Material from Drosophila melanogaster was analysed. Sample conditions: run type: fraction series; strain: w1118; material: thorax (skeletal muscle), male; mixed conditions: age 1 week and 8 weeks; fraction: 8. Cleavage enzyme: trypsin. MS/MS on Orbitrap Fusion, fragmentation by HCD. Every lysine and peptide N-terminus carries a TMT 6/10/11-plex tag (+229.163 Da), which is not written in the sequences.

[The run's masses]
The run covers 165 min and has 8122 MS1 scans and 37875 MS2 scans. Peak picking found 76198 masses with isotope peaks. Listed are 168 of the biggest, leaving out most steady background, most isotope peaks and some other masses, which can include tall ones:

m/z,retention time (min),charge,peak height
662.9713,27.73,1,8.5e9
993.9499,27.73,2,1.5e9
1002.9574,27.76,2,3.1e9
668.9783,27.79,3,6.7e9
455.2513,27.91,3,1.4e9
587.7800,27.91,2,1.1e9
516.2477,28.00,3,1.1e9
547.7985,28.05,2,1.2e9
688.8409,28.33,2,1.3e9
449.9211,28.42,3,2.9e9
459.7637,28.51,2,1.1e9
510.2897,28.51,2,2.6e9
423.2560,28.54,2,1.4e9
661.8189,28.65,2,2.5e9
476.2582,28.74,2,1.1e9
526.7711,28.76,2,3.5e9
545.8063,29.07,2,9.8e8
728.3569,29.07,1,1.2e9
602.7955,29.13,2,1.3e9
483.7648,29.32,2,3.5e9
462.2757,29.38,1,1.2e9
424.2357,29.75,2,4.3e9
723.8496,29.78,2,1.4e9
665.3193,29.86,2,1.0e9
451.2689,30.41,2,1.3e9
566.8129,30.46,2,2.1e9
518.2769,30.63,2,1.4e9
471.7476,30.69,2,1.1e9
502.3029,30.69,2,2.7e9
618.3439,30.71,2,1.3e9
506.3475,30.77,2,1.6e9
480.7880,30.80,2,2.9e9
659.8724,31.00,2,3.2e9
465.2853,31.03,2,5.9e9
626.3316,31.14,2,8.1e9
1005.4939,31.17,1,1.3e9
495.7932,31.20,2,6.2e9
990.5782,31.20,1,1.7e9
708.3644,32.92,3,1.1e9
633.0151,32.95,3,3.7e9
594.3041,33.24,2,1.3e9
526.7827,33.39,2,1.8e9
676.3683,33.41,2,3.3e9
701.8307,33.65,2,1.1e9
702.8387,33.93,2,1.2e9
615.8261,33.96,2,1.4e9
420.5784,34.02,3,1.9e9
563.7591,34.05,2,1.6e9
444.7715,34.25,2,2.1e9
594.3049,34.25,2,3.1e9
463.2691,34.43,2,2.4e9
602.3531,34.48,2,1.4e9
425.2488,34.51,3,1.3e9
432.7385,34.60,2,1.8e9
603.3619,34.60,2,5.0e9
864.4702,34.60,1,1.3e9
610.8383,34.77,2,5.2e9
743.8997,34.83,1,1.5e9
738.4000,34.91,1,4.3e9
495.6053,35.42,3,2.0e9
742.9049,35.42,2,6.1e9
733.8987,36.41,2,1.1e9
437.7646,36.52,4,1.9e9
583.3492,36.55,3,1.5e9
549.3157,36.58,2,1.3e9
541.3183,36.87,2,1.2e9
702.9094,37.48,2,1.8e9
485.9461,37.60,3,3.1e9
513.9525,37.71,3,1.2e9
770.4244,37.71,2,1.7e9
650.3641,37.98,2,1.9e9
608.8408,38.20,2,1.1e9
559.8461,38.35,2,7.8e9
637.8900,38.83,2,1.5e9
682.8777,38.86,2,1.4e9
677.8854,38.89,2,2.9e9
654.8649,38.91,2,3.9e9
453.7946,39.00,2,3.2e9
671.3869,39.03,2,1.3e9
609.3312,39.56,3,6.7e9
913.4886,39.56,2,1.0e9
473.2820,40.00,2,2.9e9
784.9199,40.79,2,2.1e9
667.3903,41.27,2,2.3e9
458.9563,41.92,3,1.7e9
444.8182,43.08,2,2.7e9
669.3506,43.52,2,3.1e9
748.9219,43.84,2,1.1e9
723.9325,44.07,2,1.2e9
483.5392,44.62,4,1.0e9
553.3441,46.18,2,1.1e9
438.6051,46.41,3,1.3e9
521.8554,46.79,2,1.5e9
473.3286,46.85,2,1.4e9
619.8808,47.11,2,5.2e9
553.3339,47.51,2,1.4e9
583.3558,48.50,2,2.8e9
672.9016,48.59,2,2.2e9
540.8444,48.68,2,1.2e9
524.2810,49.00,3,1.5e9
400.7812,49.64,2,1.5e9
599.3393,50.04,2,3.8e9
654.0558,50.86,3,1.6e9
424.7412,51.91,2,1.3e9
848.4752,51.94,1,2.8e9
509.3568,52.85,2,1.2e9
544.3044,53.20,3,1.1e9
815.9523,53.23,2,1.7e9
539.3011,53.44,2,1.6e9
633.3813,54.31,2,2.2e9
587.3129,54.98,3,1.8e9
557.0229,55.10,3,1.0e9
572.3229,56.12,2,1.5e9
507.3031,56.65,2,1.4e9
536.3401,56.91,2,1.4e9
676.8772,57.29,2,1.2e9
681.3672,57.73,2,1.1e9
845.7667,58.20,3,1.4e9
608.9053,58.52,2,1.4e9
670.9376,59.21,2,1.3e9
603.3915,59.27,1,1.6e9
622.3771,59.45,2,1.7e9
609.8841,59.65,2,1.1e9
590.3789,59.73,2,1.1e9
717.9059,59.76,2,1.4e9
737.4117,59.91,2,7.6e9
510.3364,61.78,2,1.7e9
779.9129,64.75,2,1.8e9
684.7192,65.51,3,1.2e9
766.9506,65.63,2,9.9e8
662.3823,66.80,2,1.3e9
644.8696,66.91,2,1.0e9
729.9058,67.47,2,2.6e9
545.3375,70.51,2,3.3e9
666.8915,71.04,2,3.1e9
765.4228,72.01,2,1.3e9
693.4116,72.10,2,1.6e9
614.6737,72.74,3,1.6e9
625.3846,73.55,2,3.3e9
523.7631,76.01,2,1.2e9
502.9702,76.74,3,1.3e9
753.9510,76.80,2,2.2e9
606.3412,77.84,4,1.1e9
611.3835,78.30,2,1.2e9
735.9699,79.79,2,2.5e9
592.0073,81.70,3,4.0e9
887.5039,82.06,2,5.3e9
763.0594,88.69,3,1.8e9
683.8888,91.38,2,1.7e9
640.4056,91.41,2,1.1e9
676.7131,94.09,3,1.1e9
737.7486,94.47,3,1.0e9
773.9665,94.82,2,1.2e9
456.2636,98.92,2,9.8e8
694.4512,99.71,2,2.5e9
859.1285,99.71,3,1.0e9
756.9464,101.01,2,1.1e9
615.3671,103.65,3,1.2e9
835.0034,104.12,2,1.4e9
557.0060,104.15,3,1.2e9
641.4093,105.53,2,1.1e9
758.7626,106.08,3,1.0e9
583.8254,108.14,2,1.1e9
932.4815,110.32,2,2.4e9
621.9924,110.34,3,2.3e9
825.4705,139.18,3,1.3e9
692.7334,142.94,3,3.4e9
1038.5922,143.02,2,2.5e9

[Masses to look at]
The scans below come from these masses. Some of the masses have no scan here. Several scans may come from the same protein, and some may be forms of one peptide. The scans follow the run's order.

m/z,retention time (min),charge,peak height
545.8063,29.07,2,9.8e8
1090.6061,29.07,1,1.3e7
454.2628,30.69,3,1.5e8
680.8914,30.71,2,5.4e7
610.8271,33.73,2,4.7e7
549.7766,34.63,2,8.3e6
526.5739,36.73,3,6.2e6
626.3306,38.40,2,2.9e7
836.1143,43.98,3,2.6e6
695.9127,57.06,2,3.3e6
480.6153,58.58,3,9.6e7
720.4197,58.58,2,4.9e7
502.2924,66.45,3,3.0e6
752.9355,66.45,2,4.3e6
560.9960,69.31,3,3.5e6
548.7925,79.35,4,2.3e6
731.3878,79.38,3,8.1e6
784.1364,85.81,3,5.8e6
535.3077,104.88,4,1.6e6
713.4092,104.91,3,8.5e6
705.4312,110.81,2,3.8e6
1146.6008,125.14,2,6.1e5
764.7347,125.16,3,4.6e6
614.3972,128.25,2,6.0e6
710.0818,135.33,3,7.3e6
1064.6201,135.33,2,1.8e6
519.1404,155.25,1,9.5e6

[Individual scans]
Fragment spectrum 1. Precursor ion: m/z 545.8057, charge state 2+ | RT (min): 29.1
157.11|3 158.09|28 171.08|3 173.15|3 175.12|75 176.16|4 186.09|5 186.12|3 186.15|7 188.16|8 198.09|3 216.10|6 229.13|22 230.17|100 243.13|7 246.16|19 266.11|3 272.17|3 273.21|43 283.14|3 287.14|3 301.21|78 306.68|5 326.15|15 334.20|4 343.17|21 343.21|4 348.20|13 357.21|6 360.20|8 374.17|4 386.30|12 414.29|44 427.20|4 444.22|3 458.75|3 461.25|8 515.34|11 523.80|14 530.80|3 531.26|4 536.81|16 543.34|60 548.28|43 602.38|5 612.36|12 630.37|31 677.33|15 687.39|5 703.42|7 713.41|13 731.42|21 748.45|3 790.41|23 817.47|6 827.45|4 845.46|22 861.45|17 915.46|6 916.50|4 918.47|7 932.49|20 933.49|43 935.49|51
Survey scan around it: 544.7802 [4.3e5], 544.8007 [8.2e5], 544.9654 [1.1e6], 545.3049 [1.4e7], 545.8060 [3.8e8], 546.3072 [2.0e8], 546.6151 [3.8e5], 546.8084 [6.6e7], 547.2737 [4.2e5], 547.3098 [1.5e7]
Fragment ions: [(157.11, "y1-H2O"), (158.09, "y1-NH3"), (175.12, "y1"), (186.09, "internal NA"), (198.09, "internal TN-H2O"), (216.10, "internal TN"), (229.13, "y2-NH3"), (230.17, "tag ion"), (243.13, "internal LE"), (246.16, "y2"), (273.21, "a1"), (287.14, "internal TNA"), (301.21, "b1"), (343.17, "y3-NH3"), (360.20, "y3"), (374.17, "internal STNA"), (386.30, "a2"), (414.29, "b2"), (444.22, "y4-NH3"), (461.25, "y4"), (515.34, "a3"), (531.26, "y5-NH3"), (536.81, "precursor-H2O++"), (543.34, "b3"), (548.28, "y5"), (602.38, "a4"), (612.36, "b4-H2O"), (630.37, "b4"), (677.33, "y6"), (703.42, "a5"), (713.41, "b5-H2O"), (731.42, "b5"), (790.41, "y7"), (817.47, "a6"), (827.45, "b6-H2O"), (845.46, "b6"), (916.50, "b7")]
Call: ALESTNAR (confidence 99%)
Protein: Large ribosomal subunit protein eL30 (B5RIJ9)

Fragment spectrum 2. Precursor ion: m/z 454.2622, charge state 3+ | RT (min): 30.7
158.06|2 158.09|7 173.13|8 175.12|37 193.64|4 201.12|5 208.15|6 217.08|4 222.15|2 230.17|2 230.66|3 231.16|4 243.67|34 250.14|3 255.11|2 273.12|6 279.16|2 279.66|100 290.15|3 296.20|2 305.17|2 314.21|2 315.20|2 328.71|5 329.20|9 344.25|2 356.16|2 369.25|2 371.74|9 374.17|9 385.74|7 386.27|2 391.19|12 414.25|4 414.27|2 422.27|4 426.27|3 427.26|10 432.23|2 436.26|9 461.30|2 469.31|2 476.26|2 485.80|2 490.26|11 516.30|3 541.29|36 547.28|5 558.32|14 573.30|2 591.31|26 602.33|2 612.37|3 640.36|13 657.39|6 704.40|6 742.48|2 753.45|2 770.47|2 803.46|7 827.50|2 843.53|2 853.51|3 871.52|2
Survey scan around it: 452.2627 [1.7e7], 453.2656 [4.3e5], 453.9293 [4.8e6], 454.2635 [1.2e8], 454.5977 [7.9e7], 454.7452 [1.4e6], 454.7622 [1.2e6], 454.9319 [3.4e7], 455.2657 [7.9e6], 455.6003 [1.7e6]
Fragment ions: [(158.09, "y1-NH3"), (173.13, "internal TV-CO"), (175.12, "y1"), (193.64, "b1++"), (201.12, "internal TV"), (217.08, "internal TD"), (222.15, "b2++"), (230.17, "tag ion"), (273.12, "y2-NH3"), (279.66, "b3++"), (290.15, "y2"), (296.20, "internal VIT-H2O"), (314.21, "internal VIT"), (329.20, "b4++"), (374.17, "y3-NH3"), (385.74, "b5++"), (386.27, "b1"), (391.19, "y3"), (426.27, "b2-NH3"), (427.26, "b6-H2O++"), (436.26, "b6++"), (485.80, "b7++"), (490.26, "y4"), (541.29, "b3-NH3"), (558.32, "b3"), (573.30, "y5-H2O"), (591.31, "y5"), (640.36, "b4-NH3"), (657.39, "b4"), (704.40, "y6"), (742.48, "a5"), (753.45, "b5-NH3"), (770.47, "b5"), (803.46, "y7"), (843.53, "a6"), (853.51, "b6-H2O"), (871.52, "b6")]
Call: RGDVITVTDR (confidence 99%)
Protein: Growth factor receptor-bound protein 2 (drk, Q08012)

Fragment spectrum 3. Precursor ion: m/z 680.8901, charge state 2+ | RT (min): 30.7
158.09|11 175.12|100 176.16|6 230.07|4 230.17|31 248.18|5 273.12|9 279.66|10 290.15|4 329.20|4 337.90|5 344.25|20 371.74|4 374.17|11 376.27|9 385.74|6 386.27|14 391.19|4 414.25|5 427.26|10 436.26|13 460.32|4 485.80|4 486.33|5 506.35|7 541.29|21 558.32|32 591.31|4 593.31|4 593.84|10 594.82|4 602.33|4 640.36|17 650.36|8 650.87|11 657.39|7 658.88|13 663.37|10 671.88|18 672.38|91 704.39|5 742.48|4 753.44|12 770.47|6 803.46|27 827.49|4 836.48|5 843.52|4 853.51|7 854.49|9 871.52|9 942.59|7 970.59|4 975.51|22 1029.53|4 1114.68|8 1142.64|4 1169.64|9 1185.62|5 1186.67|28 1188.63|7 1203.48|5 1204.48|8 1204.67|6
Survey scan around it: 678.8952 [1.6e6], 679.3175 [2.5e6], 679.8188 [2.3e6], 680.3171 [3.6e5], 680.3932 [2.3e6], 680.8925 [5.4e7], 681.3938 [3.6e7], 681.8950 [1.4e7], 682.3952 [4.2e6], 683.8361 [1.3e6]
Same neutral mass as scan 2, at another charge and at about the same time. The peaks in common include scan 2's b6++, b7++, y1, y2, y3, y5, y6 and y7.
Fragment ions: [(158.09, "y1-NH3"), (175.12, "y1"), (230.17, "tag ion"), (273.12, "y2-NH3"), (290.15, "y2"), (374.17, "y3-NH3"), (385.74, "b5++"), (386.27, "b1"), (391.19, "y3"), (427.26, "b6-H2O++"), (436.26, "b6++"), (485.80, "b7++"), (541.29, "b3-NH3"), (558.32, "b3"), (591.31, "y5"), (593.84, "b9++"), (640.36, "b4-NH3"), (657.39, "b4"), (671.88, "precursor-H2O++"), (672.38, "precursor-NH3++"), (704.39, "y6"), (742.48, "a5"), (753.44, "b5-NH3"), (770.47, "b5"), (803.46, "y7"), (843.52, "a6"), (853.51, "b6-H2O"), (854.49, "b6-NH3"), (871.52, "b6"), (942.59, "a7"), (970.59, "b7"), (975.51, "y9"), (1169.64, "b9-NH3"), (1186.67, "b9")]
Call: RGDVITVTDR (confidence 99%)
Protein: Growth factor receptor-bound protein 2 (drk, Q08012)

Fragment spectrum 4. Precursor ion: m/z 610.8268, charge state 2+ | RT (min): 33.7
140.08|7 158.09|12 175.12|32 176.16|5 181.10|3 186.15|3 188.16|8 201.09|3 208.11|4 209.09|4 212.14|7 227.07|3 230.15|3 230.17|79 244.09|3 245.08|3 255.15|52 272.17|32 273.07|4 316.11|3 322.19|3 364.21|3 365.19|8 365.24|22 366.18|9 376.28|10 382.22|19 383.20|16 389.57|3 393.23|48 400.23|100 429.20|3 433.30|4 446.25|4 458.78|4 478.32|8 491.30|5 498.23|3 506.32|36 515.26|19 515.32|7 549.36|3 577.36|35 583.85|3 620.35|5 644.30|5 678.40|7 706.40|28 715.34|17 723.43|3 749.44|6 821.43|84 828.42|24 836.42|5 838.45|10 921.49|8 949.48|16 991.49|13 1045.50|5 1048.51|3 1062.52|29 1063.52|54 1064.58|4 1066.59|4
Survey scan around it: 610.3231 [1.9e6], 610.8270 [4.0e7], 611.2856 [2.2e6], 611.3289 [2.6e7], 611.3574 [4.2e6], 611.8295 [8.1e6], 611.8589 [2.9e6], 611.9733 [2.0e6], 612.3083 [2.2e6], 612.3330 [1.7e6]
Fragment ions: [(158.09, "y1-NH3"), (175.12, "y1"), (201.09, "internal AE"), (227.07, "internal ED-H2O"), (230.17, "tag ion"), (244.09, "internal DQ"), (245.08, "internal ED"), (255.15, "y2-NH3"), (272.17, "y2"), (316.11, "internal AED"), (365.24, "a1"), (382.22, "y3-H2O"), (383.20, "y3-NH3"), (393.23, "b1"), (400.23, "y3"), (429.20, "internal LAED"), (478.32, "a2"), (498.23, "y4-NH3"), (506.32, "b2"), (515.26, "y4"), (549.36, "a3"), (577.36, "b3"), (644.30, "y5"), (678.40, "a4"), (706.40, "b4"), (715.34, "y6"), (821.43, "b5"), (828.42, "y7"), (921.49, "a6"), (949.48, "b6")]
Call: YLAEDQPR (confidence 99%)
Protein: EG:152A3.5 protein (Fbgn0003116;pn protein) (pn, O18399)

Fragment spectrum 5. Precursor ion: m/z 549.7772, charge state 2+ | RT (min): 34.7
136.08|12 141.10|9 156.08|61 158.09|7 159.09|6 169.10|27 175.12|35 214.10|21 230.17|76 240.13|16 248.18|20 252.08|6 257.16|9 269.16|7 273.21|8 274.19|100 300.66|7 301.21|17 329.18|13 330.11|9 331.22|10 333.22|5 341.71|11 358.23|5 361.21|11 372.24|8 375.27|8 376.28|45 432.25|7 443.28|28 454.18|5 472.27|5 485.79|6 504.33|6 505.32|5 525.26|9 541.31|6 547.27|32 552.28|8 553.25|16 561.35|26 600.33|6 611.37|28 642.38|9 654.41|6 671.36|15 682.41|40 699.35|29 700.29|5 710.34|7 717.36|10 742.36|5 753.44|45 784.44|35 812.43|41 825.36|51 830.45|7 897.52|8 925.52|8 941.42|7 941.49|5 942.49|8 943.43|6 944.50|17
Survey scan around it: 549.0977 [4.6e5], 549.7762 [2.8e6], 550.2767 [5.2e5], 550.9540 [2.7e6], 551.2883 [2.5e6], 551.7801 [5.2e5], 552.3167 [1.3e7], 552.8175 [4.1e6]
Fragment ions: [(136.08, "immonium Y"), (158.09, "y1-NH3"), (175.12, "y1"), (230.17, "tag ion"), (257.16, "y2-NH3"), (274.19, "y2"), (333.22, "a1"), (361.21, "b1"), (432.25, "b2"), (547.27, "b3"), (552.28, "y4"), (710.34, "b4"), (825.36, "b5")]
Call: MADYDVR (confidence 98%)
Protein: glutathione transferase (GstT3, E1JJS1)

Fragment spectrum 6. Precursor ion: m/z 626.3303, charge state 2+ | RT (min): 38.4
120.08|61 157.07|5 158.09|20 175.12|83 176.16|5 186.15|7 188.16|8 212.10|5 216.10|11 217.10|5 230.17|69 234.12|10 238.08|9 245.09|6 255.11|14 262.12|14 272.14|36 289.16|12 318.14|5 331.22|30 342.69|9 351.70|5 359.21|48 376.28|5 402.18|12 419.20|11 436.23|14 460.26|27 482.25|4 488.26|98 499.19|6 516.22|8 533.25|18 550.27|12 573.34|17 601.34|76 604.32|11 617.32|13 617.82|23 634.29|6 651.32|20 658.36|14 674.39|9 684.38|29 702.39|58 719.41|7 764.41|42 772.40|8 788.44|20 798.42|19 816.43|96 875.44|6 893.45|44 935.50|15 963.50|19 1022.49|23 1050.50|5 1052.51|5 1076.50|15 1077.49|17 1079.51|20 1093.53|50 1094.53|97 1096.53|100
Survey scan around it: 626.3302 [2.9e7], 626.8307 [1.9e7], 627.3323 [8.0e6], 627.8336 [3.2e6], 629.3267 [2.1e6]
Fragment ions: [(120.08, "immonium F"), (158.09, "y1-NH3"), (175.12, "y1"), (216.10, "internal TN"), (230.17, "tag ion"), (234.12, "internal NF-CO"), (262.12, "internal NF"), (272.14, "y2-NH3"), (289.16, "y2"), (331.22, "a1"), (359.21, "b1"), (419.20, "y3-NH3"), (436.23, "y3"), (460.26, "a2"), (488.26, "b2"), (533.25, "y4-NH3"), (550.27, "y4"), (573.34, "a3"), (601.34, "b3"), (617.32, "precursor-H2O++"), (617.82, "precursor-NH3++"), (634.29, "y5-NH3"), (651.32, "y5"), (674.39, "a4"), (684.38, "b4-H2O"), (702.39, "b4"), (764.41, "y6"), (788.44, "a5"), (798.42, "b5-H2O"), (816.43, "b5"), (875.44, "y7-H2O"), (893.45, "y7"), (935.50, "a6"), (963.50, "b6")]
Call: EELTNFNR (confidence 99%)
Protein: IP14104p (CG11245, Q1EBZ4)

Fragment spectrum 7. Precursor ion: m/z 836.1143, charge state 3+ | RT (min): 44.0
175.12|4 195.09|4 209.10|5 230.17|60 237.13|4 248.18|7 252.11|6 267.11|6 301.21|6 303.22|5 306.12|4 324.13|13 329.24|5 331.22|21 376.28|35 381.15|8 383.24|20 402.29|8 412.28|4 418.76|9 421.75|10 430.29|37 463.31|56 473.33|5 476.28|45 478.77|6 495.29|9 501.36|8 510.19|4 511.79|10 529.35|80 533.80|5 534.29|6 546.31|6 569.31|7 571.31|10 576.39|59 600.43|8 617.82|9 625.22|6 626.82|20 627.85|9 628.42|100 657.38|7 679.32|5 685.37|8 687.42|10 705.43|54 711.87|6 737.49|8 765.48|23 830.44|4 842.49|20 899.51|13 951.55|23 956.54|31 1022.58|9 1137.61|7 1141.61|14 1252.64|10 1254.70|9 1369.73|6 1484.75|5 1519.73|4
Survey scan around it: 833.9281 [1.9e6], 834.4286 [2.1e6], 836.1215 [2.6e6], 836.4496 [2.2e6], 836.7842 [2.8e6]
Fragment ions: [(195.09, "internal GH"), (209.10, "internal HA"), (230.17, "tag ion"), (237.13, "internal VH"), (252.11, "internal GGH"), (267.11, "internal HE"), (303.22, "a1"), (324.13, "internal HAD"), (331.22, "b1"), (376.28, "y1"), (381.15, "internal GGHE"), (383.24, "b5++"), (402.29, "a2"), (412.28, "b2-H2O"), (418.76, "b6++"), (421.75, "y5++"), (430.29, "b2"), (463.31, "y2"), (476.28, "b7++"), (478.77, "y7++"), (501.36, "a3"), (511.79, "b8++"), (529.35, "b3"), (533.80, "y8-H2O++"), (534.29, "y8-NH3++"), (569.31, "b9++"), (571.31, "y9++"), (576.39, "y3"), (600.43, "a4"), (617.82, "b10-H2O++"), (626.82, "b10++"), (627.85, "y10++"), (628.42, "b4"), (685.37, "y11++"), (687.42, "y4-H2O"), (705.43, "y4"), (711.87, "b12++"), (737.49, "a5"), (765.48, "b5"), (830.44, "precursor-NH3+++"), (842.49, "y5"), (899.51, "y6"), (951.55, "b7"), (956.54, "y7"), (1022.58, "b8"), (1137.61, "b9"), (1141.61, "y9"), (1252.64, "b10"), (1254.70, "y10"), (1369.73, "y11"), (1484.75, "y12")]
Call: TVVVHADADDLGQGGHELSK (confidence 99%)
Protein: Superoxide dismutase [Cu-Zn] (Sod1, P61851)

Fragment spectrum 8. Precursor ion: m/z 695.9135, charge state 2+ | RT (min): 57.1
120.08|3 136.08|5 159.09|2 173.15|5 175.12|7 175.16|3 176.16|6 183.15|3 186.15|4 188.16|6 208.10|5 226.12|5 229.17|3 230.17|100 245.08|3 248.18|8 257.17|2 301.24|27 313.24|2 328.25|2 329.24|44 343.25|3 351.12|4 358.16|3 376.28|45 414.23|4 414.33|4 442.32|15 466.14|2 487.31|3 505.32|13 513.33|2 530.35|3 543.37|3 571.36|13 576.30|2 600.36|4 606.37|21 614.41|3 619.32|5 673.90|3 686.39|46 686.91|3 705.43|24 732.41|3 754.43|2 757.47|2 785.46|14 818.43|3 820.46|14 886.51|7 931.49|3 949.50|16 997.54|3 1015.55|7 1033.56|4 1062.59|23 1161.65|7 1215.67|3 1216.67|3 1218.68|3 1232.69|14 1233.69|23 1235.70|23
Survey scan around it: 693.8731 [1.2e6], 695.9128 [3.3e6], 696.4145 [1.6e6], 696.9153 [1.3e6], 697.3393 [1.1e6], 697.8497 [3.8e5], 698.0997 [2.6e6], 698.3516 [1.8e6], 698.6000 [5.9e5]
Fragment ions: [(230.17, "tag ion"), (245.08, "internal ED"), (301.24, "a1"), (329.24, "b1"), (358.16, "internal IED"), (376.28, "y1"), (414.33, "a2"), (442.32, "b2"), (487.31, "y2-H2O"), (505.32, "y2"), (543.37, "a3"), (571.36, "b3"), (606.37, "y3"), (686.39, "b4"), (686.91, "precursor-H2O++"), (705.43, "y4"), (757.47, "a5"), (785.46, "b5"), (820.46, "y5"), (886.51, "b6"), (931.49, "y6-H2O"), (949.50, "y6"), (997.54, "b7-H2O"), (1015.55, "b7"), (1062.59, "y7")]
Call: VIEDVTEK (confidence 99%)
Protein: Nucleosome-remodeling factor subunit NURF301 (E(bx), Q9W0T1)

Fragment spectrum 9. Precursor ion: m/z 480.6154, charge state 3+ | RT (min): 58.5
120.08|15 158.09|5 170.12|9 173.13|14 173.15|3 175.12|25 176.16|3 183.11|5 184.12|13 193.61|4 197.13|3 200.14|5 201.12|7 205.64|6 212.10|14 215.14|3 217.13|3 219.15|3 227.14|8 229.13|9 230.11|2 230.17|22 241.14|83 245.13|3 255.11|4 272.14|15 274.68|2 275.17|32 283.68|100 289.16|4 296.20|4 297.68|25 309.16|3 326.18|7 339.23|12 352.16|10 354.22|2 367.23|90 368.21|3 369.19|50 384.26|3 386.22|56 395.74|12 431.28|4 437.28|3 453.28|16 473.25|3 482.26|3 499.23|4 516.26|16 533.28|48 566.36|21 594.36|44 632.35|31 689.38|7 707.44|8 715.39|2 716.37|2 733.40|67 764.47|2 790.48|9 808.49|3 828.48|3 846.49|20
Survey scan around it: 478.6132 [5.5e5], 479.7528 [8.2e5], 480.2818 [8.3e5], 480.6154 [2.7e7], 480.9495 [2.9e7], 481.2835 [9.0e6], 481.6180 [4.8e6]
Fragment ions: [(120.08, "immonium F"), (158.09, "y1-NH3"), (173.13, "internal TV-CO"), (175.12, "y1"), (183.11, "internal TV-H2O"), (184.12, "b1++"), (193.61, "y3++"), (197.13, "internal LT-H2O"), (201.12, "internal TV"), (212.10, "internal PN"), (215.14, "internal LT"), (217.13, "internal FP-CO"), (230.17, "tag ion"), (241.14, "b2++"), (245.13, "internal FP"), (272.14, "y2-NH3"), (289.16, "y2"), (297.68, "b3++"), (339.23, "a1"), (354.22, "b4++"), (367.23, "b1"), (368.21, "y3-H2O"), (369.19, "y3-NH3"), (386.22, "y3"), (395.74, "b5-H2O++"), (453.28, "a2"), (516.26, "y4-NH3"), (533.28, "y4"), (566.36, "a3"), (594.36, "b3"), (632.35, "y5"), (707.44, "b4"), (715.39, "y6-H2O"), (716.37, "y6-NH3"), (733.40, "y6"), (790.48, "b5-H2O"), (808.49, "b5"), (828.48, "y7-H2O"), (846.49, "y7")]
Call: HNILTVFPNR (confidence 99%)
Protein: LD41874p (Dmel\CG10237, Q9VIW5)

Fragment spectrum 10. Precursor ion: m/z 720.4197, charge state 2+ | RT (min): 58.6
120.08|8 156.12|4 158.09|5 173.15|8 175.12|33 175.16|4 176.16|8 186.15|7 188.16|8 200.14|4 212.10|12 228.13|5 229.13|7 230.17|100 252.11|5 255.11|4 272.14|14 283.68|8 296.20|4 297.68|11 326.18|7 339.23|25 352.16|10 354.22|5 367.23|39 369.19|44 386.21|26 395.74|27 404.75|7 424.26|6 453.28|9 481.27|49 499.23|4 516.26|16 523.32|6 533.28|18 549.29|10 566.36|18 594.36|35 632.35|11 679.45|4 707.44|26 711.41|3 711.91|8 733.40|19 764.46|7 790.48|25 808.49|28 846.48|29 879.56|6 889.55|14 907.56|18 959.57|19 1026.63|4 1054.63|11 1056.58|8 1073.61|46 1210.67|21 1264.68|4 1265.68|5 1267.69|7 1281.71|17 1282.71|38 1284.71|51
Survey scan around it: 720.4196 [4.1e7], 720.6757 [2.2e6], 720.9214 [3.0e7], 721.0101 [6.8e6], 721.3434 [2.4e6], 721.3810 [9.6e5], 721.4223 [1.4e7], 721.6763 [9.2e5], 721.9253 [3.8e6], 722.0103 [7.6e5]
The same neutral mass as scan 9, in a different charge state and at about the same time. Recurring here: that scan's b4, b5, y1, y3, y4, y5, y6 and y7.
Fragment ions: [(120.08, "immonium F"), (158.09, "y1-NH3"), (175.12, "y1"), (200.14, "internal NI-CO"), (212.10, "internal PN"), (228.13, "internal NI"), (230.17, "tag ion"), (272.14, "y2-NH3"), (339.23, "a1"), (367.23, "b1"), (369.19, "y3-NH3"), (386.21, "y3"), (395.74, "b5-H2O++"), (404.75, "b5++"), (453.28, "a2"), (481.27, "b2"), (516.26, "y4-NH3"), (533.28, "y4"), (566.36, "a3"), (594.36, "b3"), (632.35, "y5"), (679.45, "a4"), (707.44, "b4"), (711.41, "precursor-H2O++"), (711.91, "precursor-NH3++"), (733.40, "y6"), (790.48, "b5-H2O"), (808.49, "b5"), (846.48, "y7"), (879.56, "a6"), (889.55, "b6-H2O"), (907.56, "b6"), (959.57, "y8"), (1026.63, "a7"), (1054.63, "b7"), (1056.58, "y9-NH3"), (1073.61, "y9")]
Call: HNILTVFPNR (confidence 99%)
Protein: LD41874p (Dmel\CG10237, Q9VIW5)

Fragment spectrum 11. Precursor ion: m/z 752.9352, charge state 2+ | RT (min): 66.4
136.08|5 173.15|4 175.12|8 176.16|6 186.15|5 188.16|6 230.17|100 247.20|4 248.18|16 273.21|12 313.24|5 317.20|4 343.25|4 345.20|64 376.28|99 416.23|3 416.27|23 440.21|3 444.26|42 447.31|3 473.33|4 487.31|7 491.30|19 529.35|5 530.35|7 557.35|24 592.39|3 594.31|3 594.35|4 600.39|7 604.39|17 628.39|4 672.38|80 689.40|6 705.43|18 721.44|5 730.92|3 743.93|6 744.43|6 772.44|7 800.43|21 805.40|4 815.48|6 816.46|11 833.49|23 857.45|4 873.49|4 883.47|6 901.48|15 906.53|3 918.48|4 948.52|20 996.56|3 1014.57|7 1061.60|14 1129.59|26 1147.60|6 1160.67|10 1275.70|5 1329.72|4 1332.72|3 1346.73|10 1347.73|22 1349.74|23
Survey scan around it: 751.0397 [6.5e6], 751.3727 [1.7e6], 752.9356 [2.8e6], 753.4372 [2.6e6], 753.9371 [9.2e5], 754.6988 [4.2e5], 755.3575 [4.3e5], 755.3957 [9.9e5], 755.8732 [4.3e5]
Fragment ions: [(230.17, "tag ion"), (317.20, "a1"), (345.20, "b1"), (376.28, "y1"), (416.27, "a2"), (444.26, "b2"), (491.30, "y2"), (529.35, "a3"), (557.35, "b3"), (604.39, "y3"), (672.38, "b4"), (705.43, "y4"), (743.93, "precursor-H2O++"), (744.43, "precursor-NH3++"), (772.44, "a5"), (800.43, "b5"), (815.48, "y5-H2O"), (816.46, "y5-NH3"), (833.49, "y5"), (873.49, "a6"), (883.47, "b6-H2O"), (901.48, "b6"), (948.52, "y6"), (996.56, "b7-H2O"), (1014.57, "b7"), (1061.60, "y7"), (1129.59, "b8"), (1160.67, "y8")]
Call: DVLDQTLDK (confidence 99%)
Protein: Nucleosome-remodeling factor subunit NURF301 (E(bx), Q9W0T1)

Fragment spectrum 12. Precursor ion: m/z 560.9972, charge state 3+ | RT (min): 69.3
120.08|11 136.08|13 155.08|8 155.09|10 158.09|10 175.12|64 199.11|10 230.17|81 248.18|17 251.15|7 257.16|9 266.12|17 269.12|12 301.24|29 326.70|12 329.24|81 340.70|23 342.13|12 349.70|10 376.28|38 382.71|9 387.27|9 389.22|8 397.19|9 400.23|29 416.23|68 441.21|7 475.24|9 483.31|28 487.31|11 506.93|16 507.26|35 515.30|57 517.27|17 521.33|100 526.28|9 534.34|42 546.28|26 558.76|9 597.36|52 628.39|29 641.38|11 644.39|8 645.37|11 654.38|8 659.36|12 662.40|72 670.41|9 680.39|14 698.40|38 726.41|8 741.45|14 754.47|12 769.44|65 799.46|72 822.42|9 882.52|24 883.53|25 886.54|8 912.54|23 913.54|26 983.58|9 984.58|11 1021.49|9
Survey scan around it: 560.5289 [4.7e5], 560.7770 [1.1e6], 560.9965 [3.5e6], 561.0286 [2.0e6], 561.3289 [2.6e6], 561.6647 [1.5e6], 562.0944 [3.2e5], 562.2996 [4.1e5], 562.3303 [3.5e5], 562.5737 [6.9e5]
Fragment ions: [(120.08, "immonium F"), (155.08, "internal PG"), (158.09, "y1-NH3"), (175.12, "y1"), (230.17, "tag ion"), (251.15, "internal IH"), (257.16, "y2-NH3"), (266.12, "internal HQ"), (269.12, "internal PGN"), (301.24, "a1"), (329.24, "b1"), (387.27, "y3"), (389.22, "internal QFL"), (400.23, "y6++"), (441.21, "internal PGNTA"), (483.31, "b3"), (526.28, "internal IHQF"), (534.34, "y4"), (597.36, "b4"), (645.37, "y5-NH3"), (662.40, "y5"), (670.41, "a5"), (680.39, "b5-H2O"), (698.40, "b5"), (741.45, "a6"), (769.44, "b6"), (799.46, "y6"), (882.52, "b7"), (883.53, "b7 13C"), (912.54, "y7"), (913.54, "y7 13C"), (983.58, "y8"), (984.58, "y8 13C")]
Call: VPGNTAIHQFLVR (confidence 99%)
Protein: Serine/threonine-protein kinase Genghis Khan (gek, Q9W1B0)

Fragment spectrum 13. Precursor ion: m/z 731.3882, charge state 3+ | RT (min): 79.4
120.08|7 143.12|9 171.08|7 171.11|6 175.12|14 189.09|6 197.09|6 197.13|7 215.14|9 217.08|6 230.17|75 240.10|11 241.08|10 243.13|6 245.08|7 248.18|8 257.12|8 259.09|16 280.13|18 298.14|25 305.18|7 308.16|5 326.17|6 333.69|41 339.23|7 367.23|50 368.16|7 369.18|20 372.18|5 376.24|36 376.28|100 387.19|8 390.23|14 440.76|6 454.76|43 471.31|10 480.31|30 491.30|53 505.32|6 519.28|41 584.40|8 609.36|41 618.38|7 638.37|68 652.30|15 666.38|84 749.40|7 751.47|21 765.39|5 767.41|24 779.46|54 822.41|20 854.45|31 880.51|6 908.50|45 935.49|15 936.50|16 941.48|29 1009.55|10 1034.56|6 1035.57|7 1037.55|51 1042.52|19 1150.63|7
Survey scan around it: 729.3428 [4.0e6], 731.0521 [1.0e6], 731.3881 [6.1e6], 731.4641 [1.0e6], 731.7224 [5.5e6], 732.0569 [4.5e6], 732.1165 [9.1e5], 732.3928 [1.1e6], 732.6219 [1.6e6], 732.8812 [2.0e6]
Fragment ions: [(120.08, "immonium F"), (143.12, "internal GI-CO"), (171.08, "internal TS-H2O"), (171.11, "internal GI"), (189.09, "internal TS"), (197.13, "internal LT-H2O"), (215.14, "internal LT"), (217.08, "internal SE"), (230.17, "tag ion"), (241.08, "internal EE-H2O"), (243.13, "internal IE"), (259.09, "internal EE"), (305.18, "b3++"), (333.69, "b4++"), (339.23, "a1"), (367.23, "b1"), (372.18, "internal IEE"), (376.28, "y1"), (390.23, "b5++"), (454.76, "b6++"), (480.31, "b2"), (491.30, "y2"), (519.28, "b7++"), (609.36, "b3"), (638.37, "y3"), (666.38, "b4"), (749.40, "y4-H2O"), (751.47, "a5"), (767.41, "y4"), (779.46, "b5"), (854.45, "y5"), (880.51, "a6"), (908.50, "b6"), (941.48, "y6"), (1009.55, "a7"), (1037.55, "b7"), (1042.52, "y7"), (1150.63, "b8")]
Call: HIEGIEELTSSEFDK (confidence 99%)
Protein: GH05942p (DmTOM1, Q9VSZ1)

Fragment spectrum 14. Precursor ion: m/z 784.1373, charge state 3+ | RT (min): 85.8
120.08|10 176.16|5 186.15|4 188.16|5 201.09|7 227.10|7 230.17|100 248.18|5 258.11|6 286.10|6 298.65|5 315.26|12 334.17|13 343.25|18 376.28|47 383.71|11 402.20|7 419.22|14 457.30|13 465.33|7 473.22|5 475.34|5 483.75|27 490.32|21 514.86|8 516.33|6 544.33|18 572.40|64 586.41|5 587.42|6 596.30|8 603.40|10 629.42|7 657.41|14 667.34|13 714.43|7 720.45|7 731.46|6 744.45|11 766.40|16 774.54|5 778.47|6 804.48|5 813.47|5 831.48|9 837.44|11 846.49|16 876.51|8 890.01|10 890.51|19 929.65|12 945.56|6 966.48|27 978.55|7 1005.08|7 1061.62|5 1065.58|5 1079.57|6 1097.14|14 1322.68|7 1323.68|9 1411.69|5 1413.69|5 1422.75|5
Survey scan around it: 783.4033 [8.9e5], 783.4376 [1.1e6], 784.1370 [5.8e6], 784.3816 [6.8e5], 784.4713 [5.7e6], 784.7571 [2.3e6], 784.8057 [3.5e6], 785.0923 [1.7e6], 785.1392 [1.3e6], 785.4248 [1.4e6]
Fragment ions: [(120.08, "immonium F"), (230.17, "tag ion"), (315.26, "a1"), (343.25, "b1"), (376.28, "y1"), (402.20, "internal NSIS"), (457.30, "b2"), (465.33, "y4++"), (475.34, "y2"), (514.86, "y5++"), (516.33, "a3"), (544.33, "b3"), (572.40, "y3"), (629.42, "a4"), (657.41, "b4"), (714.43, "internal QEVK"), (744.45, "b5"), (778.47, "precursor-NH3+++"), (813.47, "b6-H2O"), (831.48, "b6"), (890.01, "b12++"), (890.51, "b12++ 13C"), (929.65, "y4"), (978.55, "b7"), (1065.58, "b8"), (1322.68, "b10"), (1323.68, "b10 13C")]
Call: LNSISSFSQEVKPVK (confidence 99%)
Protein: ORF (ORF, Q8I7Q1)

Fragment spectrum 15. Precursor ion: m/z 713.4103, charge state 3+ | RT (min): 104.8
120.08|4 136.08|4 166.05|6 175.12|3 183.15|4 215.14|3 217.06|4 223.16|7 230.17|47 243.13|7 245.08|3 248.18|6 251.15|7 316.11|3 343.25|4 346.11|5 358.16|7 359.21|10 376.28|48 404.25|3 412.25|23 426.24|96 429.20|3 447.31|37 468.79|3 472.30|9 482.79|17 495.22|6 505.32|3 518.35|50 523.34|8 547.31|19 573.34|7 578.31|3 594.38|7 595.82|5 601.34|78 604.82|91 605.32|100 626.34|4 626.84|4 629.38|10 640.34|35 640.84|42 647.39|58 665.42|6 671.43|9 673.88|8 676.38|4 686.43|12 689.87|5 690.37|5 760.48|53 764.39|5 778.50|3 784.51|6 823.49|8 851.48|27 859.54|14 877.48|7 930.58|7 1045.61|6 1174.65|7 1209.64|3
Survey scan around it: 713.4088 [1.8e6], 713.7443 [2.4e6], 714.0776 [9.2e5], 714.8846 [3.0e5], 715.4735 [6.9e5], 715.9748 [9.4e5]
Fragment ions: [(215.14, "internal LE-CO"), (223.16, "internal LH-CO"), (230.17, "tag ion"), (243.13, "internal LE"), (245.08, "internal ED"), (251.15, "internal LH"), (316.11, "internal EDA"), (358.16, "internal IED"), (359.21, "b1"), (376.28, "y1"), (426.24, "b5++"), (429.20, "internal IEDA"), (447.31, "y2"), (472.30, "b2"), (482.79, "b6++"), (495.22, "internal HIED"), (518.35, "y3"), (547.31, "b7++"), (573.34, "a3"), (595.82, "b8-H2O++"), (601.34, "b3"), (604.82, "b8++"), (605.32, "b8++ 13C"), (629.38, "y4-H2O"), (640.34, "b9++"), (640.84, "b9++ 13C"), (647.39, "y4"), (689.87, "b10++"), (690.37, "b10++ 13C"), (760.48, "y5"), (823.49, "a5"), (851.48, "b5"), (859.54, "y6"), (930.58, "y7"), (1045.61, "y8"), (1174.65, "y9")]
Call: ELELHIEDAVIEAAK (confidence 99%)
Protein: Serine/threonine-protein kinase Genghis Khan (gek, Q9W1B0)

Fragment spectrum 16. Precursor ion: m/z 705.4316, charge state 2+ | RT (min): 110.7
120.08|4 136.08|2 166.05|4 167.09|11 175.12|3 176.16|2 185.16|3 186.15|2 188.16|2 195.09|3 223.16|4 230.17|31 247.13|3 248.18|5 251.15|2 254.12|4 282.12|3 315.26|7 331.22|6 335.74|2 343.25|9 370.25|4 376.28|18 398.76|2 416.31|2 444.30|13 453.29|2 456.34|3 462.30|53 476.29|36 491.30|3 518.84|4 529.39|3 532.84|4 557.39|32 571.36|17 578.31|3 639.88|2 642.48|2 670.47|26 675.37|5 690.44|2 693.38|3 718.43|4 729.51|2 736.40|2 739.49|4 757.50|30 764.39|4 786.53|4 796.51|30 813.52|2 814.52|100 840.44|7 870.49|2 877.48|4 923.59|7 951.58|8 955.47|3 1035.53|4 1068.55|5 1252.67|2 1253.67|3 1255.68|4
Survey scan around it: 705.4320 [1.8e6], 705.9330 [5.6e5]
Fragment ions: [(167.09, "internal GH-CO"), (195.09, "internal GH"), (223.16, "internal HI-CO"), (230.17, "tag ion"), (247.13, "y2"), (251.15, "internal HI"), (282.12, "internal SGH"), (331.22, "b1"), (416.31, "a2"), (444.30, "b2"), (476.29, "b7++"), (529.39, "a3"), (532.84, "b8++"), (557.39, "b3"), (639.88, "b10++"), (642.48, "a4"), (670.47, "b4"), (729.51, "a5"), (739.49, "b5-H2O"), (757.50, "b5"), (786.53, "a6"), (796.51, "b6-H2O"), (814.52, "b6"), (923.59, "a7"), (951.58, "b7")]
Call: TLLLSGHIVDI (confidence 98%)
Protein: RE27547p (Spn43Ad, Q8SYY7)

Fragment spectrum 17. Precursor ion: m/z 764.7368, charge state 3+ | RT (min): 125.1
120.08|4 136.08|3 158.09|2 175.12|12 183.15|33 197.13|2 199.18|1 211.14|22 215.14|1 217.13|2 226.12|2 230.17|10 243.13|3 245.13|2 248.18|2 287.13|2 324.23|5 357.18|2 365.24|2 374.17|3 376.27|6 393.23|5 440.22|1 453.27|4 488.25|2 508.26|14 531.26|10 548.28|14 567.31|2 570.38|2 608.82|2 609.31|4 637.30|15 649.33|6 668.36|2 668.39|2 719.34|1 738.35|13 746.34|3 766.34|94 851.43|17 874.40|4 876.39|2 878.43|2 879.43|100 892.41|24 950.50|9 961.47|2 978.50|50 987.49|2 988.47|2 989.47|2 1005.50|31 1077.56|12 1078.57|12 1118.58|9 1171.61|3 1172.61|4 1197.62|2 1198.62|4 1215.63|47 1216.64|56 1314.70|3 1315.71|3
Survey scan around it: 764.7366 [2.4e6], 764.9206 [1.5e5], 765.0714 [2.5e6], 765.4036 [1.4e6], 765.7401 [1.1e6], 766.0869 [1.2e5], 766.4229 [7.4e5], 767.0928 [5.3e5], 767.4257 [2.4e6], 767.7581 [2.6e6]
Fragment ions: [(120.08, "immonium F"), (136.08, "immonium Y"), (158.09, "y1-NH3"), (175.12, "y1"), (183.15, "internal PI-CO"), (197.13, "internal VP"), (211.14, "internal PI"), (215.14, "internal EL-CO"), (217.13, "internal PF-CO"), (226.12, "y3++"), (230.17, "tag ion"), (243.13, "internal EL"), (245.13, "internal PF"), (287.13, "y2-NH3"), (324.23, "internal PII"), (357.18, "internal IEN"), (365.24, "a1"), (374.17, "internal PFE"), (393.23, "b1"), (453.27, "internal PIIE"), (508.26, "b2"), (531.26, "y4-NH3"), (548.28, "y4"), (567.31, "internal PIIEN"), (609.31, "a3"), (637.30, "b3"), (649.33, "y5"), (668.36, "internal PIIENT"), (738.35, "a4"), (746.34, "y6-NH3"), (766.34, "b4"), (851.43, "a5"), (874.40, "y7-H2O"), (879.43, "b5"), (892.41, "y7"), (950.50, "a6"), (978.50, "b6"), (987.49, "y8-H2O"), (988.47, "y8-NH3"), (989.47, "y8-NH3 13C"), (1005.50, "y8"), (1077.56, "b7"), (1078.57, "b7 13C"), (1118.58, "y9"), (1197.62, "y10-H2O"), (1215.63, "y10"), (1216.64, "y10 13C"), (1314.70, "y11"), (1315.71, "y11 13C")]
Call: YDEELVVPIIENTPFER (confidence 99%)
Protein: Probable methylthioribulose-1-phosphate dehydratase (CG11134, Q9VY93)

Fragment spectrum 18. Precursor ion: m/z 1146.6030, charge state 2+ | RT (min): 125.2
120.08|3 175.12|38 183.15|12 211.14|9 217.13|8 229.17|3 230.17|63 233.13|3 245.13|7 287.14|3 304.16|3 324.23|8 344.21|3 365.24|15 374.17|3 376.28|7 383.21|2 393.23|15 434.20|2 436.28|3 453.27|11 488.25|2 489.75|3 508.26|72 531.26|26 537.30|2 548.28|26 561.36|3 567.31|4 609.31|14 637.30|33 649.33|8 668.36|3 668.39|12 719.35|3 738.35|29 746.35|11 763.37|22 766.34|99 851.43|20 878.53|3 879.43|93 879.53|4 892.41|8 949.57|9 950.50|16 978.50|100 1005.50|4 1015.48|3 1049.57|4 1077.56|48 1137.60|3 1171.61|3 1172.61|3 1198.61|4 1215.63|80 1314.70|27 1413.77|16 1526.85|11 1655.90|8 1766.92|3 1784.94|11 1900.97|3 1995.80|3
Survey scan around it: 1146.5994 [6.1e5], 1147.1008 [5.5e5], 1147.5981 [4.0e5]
The same neutral mass as scan 17, at another charge and at about the same time. The peaks in common include that scan's b7, y1, y4, y5, y7, y8, y10 and y11.
Fragment ions: [(120.08, "immonium F"), (175.12, "y1"), (183.15, "internal PI-CO"), (211.14, "internal PI"), (217.13, "internal PF-CO"), (230.17, "tag ion"), (245.13, "internal PF"), (287.14, "y2-NH3"), (304.16, "y2"), (324.23, "internal PII"), (365.24, "a1"), (374.17, "internal PFE"), (393.23, "b1"), (434.20, "y3-NH3"), (453.27, "internal PIIE"), (508.26, "b2"), (531.26, "y4-NH3"), (548.28, "y4"), (567.31, "internal PIIEN"), (609.31, "a3"), (637.30, "b3"), (649.33, "y5"), (668.36, "internal PIIENT"), (738.35, "a4"), (746.35, "y6-NH3"), (763.37, "y6"), (766.34, "b4"), (851.43, "a5"), (879.43, "b5"), (892.41, "y7"), (950.50, "a6"), (978.50, "b6"), (1005.50, "y8"), (1049.57, "a7"), (1077.56, "b7"), (1137.60, "precursor-H2O++"), (1198.61, "y10-NH3"), (1215.63, "y10"), (1314.70, "y11"), (1413.77, "y12"), (1526.85, "y13"), (1655.90, "y14"), (1766.92, "y15-H2O"), (1784.94, "y15")]
Call: YDEELVVPIIENTPFER (confidence 99%)
Protein: Probable methylthioribulose-1-phosphate dehydratase (CG11134, Q9VY93)

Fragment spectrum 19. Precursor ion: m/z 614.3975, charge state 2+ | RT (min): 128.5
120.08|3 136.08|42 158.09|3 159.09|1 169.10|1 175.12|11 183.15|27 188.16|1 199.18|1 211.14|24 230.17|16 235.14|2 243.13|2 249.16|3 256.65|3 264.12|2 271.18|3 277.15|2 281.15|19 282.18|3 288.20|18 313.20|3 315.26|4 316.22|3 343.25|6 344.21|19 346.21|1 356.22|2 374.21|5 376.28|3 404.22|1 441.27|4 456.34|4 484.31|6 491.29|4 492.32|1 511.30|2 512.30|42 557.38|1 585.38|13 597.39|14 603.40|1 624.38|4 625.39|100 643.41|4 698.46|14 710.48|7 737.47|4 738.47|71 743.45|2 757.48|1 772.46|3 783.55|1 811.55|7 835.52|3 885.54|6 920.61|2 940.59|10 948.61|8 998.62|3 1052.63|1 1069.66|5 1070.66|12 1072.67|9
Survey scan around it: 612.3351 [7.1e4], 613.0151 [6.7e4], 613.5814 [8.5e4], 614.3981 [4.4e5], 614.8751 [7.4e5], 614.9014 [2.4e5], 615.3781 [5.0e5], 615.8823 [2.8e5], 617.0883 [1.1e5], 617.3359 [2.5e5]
Fragment ions: [(158.09, "y1-NH3"), (175.12, "y1"), (230.17, "tag ion"), (271.18, "y2-NH3"), (288.20, "y2"), (315.26, "a1"), (343.25, "b1"), (456.34, "b2"), (557.38, "a3"), (585.38, "b3"), (643.41, "y5"), (698.46, "b4"), (772.46, "y6"), (783.55, "a5"), (811.55, "b5"), (885.54, "y7"), (940.59, "b6")]
Call: LLELIELR (confidence 99%)
Protein: Eukaryotic translation initiation factor 4E-binding protein Mextli (mxt, Q9VR35)

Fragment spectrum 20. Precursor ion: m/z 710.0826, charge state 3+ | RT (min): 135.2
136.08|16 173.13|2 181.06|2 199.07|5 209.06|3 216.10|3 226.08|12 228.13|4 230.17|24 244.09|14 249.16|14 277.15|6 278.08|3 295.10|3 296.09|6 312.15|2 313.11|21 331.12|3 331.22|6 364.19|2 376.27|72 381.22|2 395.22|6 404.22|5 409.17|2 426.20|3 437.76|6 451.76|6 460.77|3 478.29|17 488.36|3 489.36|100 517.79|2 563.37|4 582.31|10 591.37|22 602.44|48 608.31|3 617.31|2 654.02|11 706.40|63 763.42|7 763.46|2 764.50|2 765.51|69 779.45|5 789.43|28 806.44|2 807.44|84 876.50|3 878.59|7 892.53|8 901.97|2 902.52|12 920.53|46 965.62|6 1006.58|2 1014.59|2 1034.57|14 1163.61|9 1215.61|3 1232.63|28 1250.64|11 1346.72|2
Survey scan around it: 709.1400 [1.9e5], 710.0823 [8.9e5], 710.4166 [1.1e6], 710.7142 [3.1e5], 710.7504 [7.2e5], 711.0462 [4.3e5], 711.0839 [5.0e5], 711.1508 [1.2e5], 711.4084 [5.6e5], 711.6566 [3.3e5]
Fragment ions: [(136.08, "immonium Y"), (216.10, "internal NE-CO"), (226.08, "internal NE-H2O"), (228.13, "internal IN"), (230.17, "tag ion"), (244.09, "internal NE"), (249.16, "internal IY-CO"), (277.15, "internal IY"), (313.11, "internal NES-H2O"), (331.12, "internal NES"), (331.22, "b1"), (364.19, "internal SIY"), (376.27, "y1"), (478.29, "b2"), (489.36, "y2"), (563.37, "a3"), (591.37, "b3"), (602.44, "y3"), (706.40, "b4"), (765.51, "y4"), (779.45, "a5"), (789.43, "b5-H2O"), (807.44, "b5"), (878.59, "y5"), (892.53, "a6"), (902.52, "b6-H2O"), (920.53, "b6"), (965.62, "y6"), (1006.58, "a7"), (1034.57, "b7"), (1163.61, "b8"), (1232.63, "b9-H2O"), (1250.64, "b9")]
Call: TFIDTINESIYIIK (confidence 99%)
Protein: ORF (ORF, Q8I7Q1)

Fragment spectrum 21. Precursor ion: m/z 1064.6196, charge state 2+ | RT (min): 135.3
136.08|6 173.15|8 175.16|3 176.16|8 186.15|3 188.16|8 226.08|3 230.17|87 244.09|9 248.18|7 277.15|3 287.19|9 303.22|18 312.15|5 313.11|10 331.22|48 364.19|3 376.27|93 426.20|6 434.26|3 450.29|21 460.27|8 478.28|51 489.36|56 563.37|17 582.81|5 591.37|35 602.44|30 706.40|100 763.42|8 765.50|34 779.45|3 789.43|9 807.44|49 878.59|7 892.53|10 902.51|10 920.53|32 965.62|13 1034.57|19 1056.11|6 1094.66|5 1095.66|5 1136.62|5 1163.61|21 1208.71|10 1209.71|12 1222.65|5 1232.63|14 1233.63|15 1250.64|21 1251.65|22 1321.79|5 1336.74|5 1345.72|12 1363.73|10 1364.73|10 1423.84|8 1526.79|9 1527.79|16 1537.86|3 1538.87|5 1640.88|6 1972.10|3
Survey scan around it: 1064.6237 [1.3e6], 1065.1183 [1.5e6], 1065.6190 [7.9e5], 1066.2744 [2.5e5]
The same neutral mass as scan 20, at another charge and at about the same time. The peaks in common include scan 20's b8, b9, y1, y2, y3, y4, y5 and y6.
Fragment ions: [(136.08, "immonium Y"), (226.08, "internal NE-H2O"), (230.17, "tag ion"), (244.09, "internal NE"), (277.15, "internal IY"), (303.22, "a1"), (331.22, "b1"), (364.19, "internal SIY"), (376.27, "y1"), (450.29, "a2"), (460.27, "b2-H2O"), (478.28, "b2"), (489.36, "y2"), (563.37, "a3"), (591.37, "b3"), (602.44, "y3"), (706.40, "b4"), (765.50, "y4"), (779.45, "a5"), (789.43, "b5-H2O"), (807.44, "b5"), (878.59, "y5"), (892.53, "a6"), (902.51, "b6-H2O"), (920.53, "b6"), (965.62, "y6"), (1034.57, "b7"), (1056.11, "precursor-NH3++"), (1094.66, "y7"), (1095.66, "y7 13C"), (1163.61, "b8"), (1208.71, "y8"), (1209.71, "y8 13C"), (1222.65, "a9"), (1232.63, "b9-H2O"), (1233.63, "b9-H2O 13C"), (1250.64, "b9"), (1251.65, "b9 13C"), (1321.79, "y9"), (1345.72, "b10-H2O"), (1363.73, "b10"), (1364.73, "b10 13C"), (1526.79, "b11"), (1527.79, "b11 13C"), (1537.86, "y11")]
Call: TFIDTINESIYIIK (confidence 99%)
Protein: ORF (ORF, Q8I7Q1)

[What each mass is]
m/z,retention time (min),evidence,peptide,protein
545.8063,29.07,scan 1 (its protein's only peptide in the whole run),ALESTNAR,Large ribosomal subunit protein eL30 (B5RIJ9) (rests on one peptide)
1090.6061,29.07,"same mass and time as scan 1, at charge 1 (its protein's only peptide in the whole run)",ALESTNAR,Large ribosomal subunit protein eL30 (B5RIJ9) (rests on one peptide)
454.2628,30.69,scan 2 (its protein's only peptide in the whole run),RGDVITVTDR,drk (rests on one peptide)
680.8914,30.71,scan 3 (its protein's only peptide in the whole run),RGDVITVTDR,drk (rests on one peptide)
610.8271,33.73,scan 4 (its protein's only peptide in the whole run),YLAEDQPR,EG:152A3.5 protein (Fbgn0003116;pn protein) (O18399) (rests on one peptide)
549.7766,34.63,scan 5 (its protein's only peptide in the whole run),MADYDVR,GstT3 (rests on one peptide)
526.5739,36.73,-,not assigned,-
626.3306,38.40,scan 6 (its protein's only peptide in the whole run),EELTNFNR,IP14104p (Q1EBZ4) (rests on one peptide)
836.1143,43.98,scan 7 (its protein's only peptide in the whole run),TVVVHADADDLGQGGHELSK,Sod1 (rests on one peptide)
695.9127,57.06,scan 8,VIEDVTEK,E(bx)
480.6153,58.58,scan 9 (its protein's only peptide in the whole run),HNILTVFPNR,LD41874p (Q9VIW5) (rests on one peptide)
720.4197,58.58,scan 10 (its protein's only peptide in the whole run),HNILTVFPNR,LD41874p (Q9VIW5) (rests on one peptide)
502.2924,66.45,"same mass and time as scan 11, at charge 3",DVLDQTLDK,E(bx)
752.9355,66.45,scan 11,DVLDQTLDK,E(bx)
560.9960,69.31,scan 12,VPGNTAIHQFLVR,gek
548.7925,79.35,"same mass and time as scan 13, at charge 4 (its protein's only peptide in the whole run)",HIEGIEELTSSEFDK,DmTOM1 (rests on one peptide)
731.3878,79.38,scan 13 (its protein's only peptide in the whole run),HIEGIEELTSSEFDK,DmTOM1 (rests on one peptide)
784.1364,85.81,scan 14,LNSISSFSQEVKPVK,ORF
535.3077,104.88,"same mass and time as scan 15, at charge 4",ELELHIEDAVIEAAK,gek
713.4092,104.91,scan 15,ELELHIEDAVIEAAK,gek
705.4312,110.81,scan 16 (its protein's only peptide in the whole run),TLLLSGHIVDI,Spn43Ad (rests on one peptide)
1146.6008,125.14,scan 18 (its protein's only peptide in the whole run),YDEELVVPIIENTPFER,CG11134 (rests on one peptide)
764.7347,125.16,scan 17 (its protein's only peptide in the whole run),YDEELVVPIIENTPFER,CG11134 (rests on one peptide)
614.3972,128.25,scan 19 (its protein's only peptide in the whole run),LLELIELR,mxt (rests on one peptide)
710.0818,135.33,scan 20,TFIDTINESIYIIK,ORF
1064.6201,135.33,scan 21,TFIDTINESIYIIK,ORF
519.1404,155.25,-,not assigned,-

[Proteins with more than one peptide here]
- Scans 8 and 11: 2 peptides of Nucleosome-remodeling factor subunit NURF301 (E(bx), Q9W0T1). These scans cover residues 825-832 and 1168-1176 of its 2669 residues.
- Scans 12 and 15: 2 peptides of Serine/threonine-protein kinase Genghis Khan (gek, Q9W1B0). These scans cover residues 578-592 and 983-995 of its 1637 residues.
- Scans 14, 20 and 21: 2 peptides of ORF (ORF, Q8I7Q1). These scans cover residues 336-349 and 402-416 of its 2360 residues.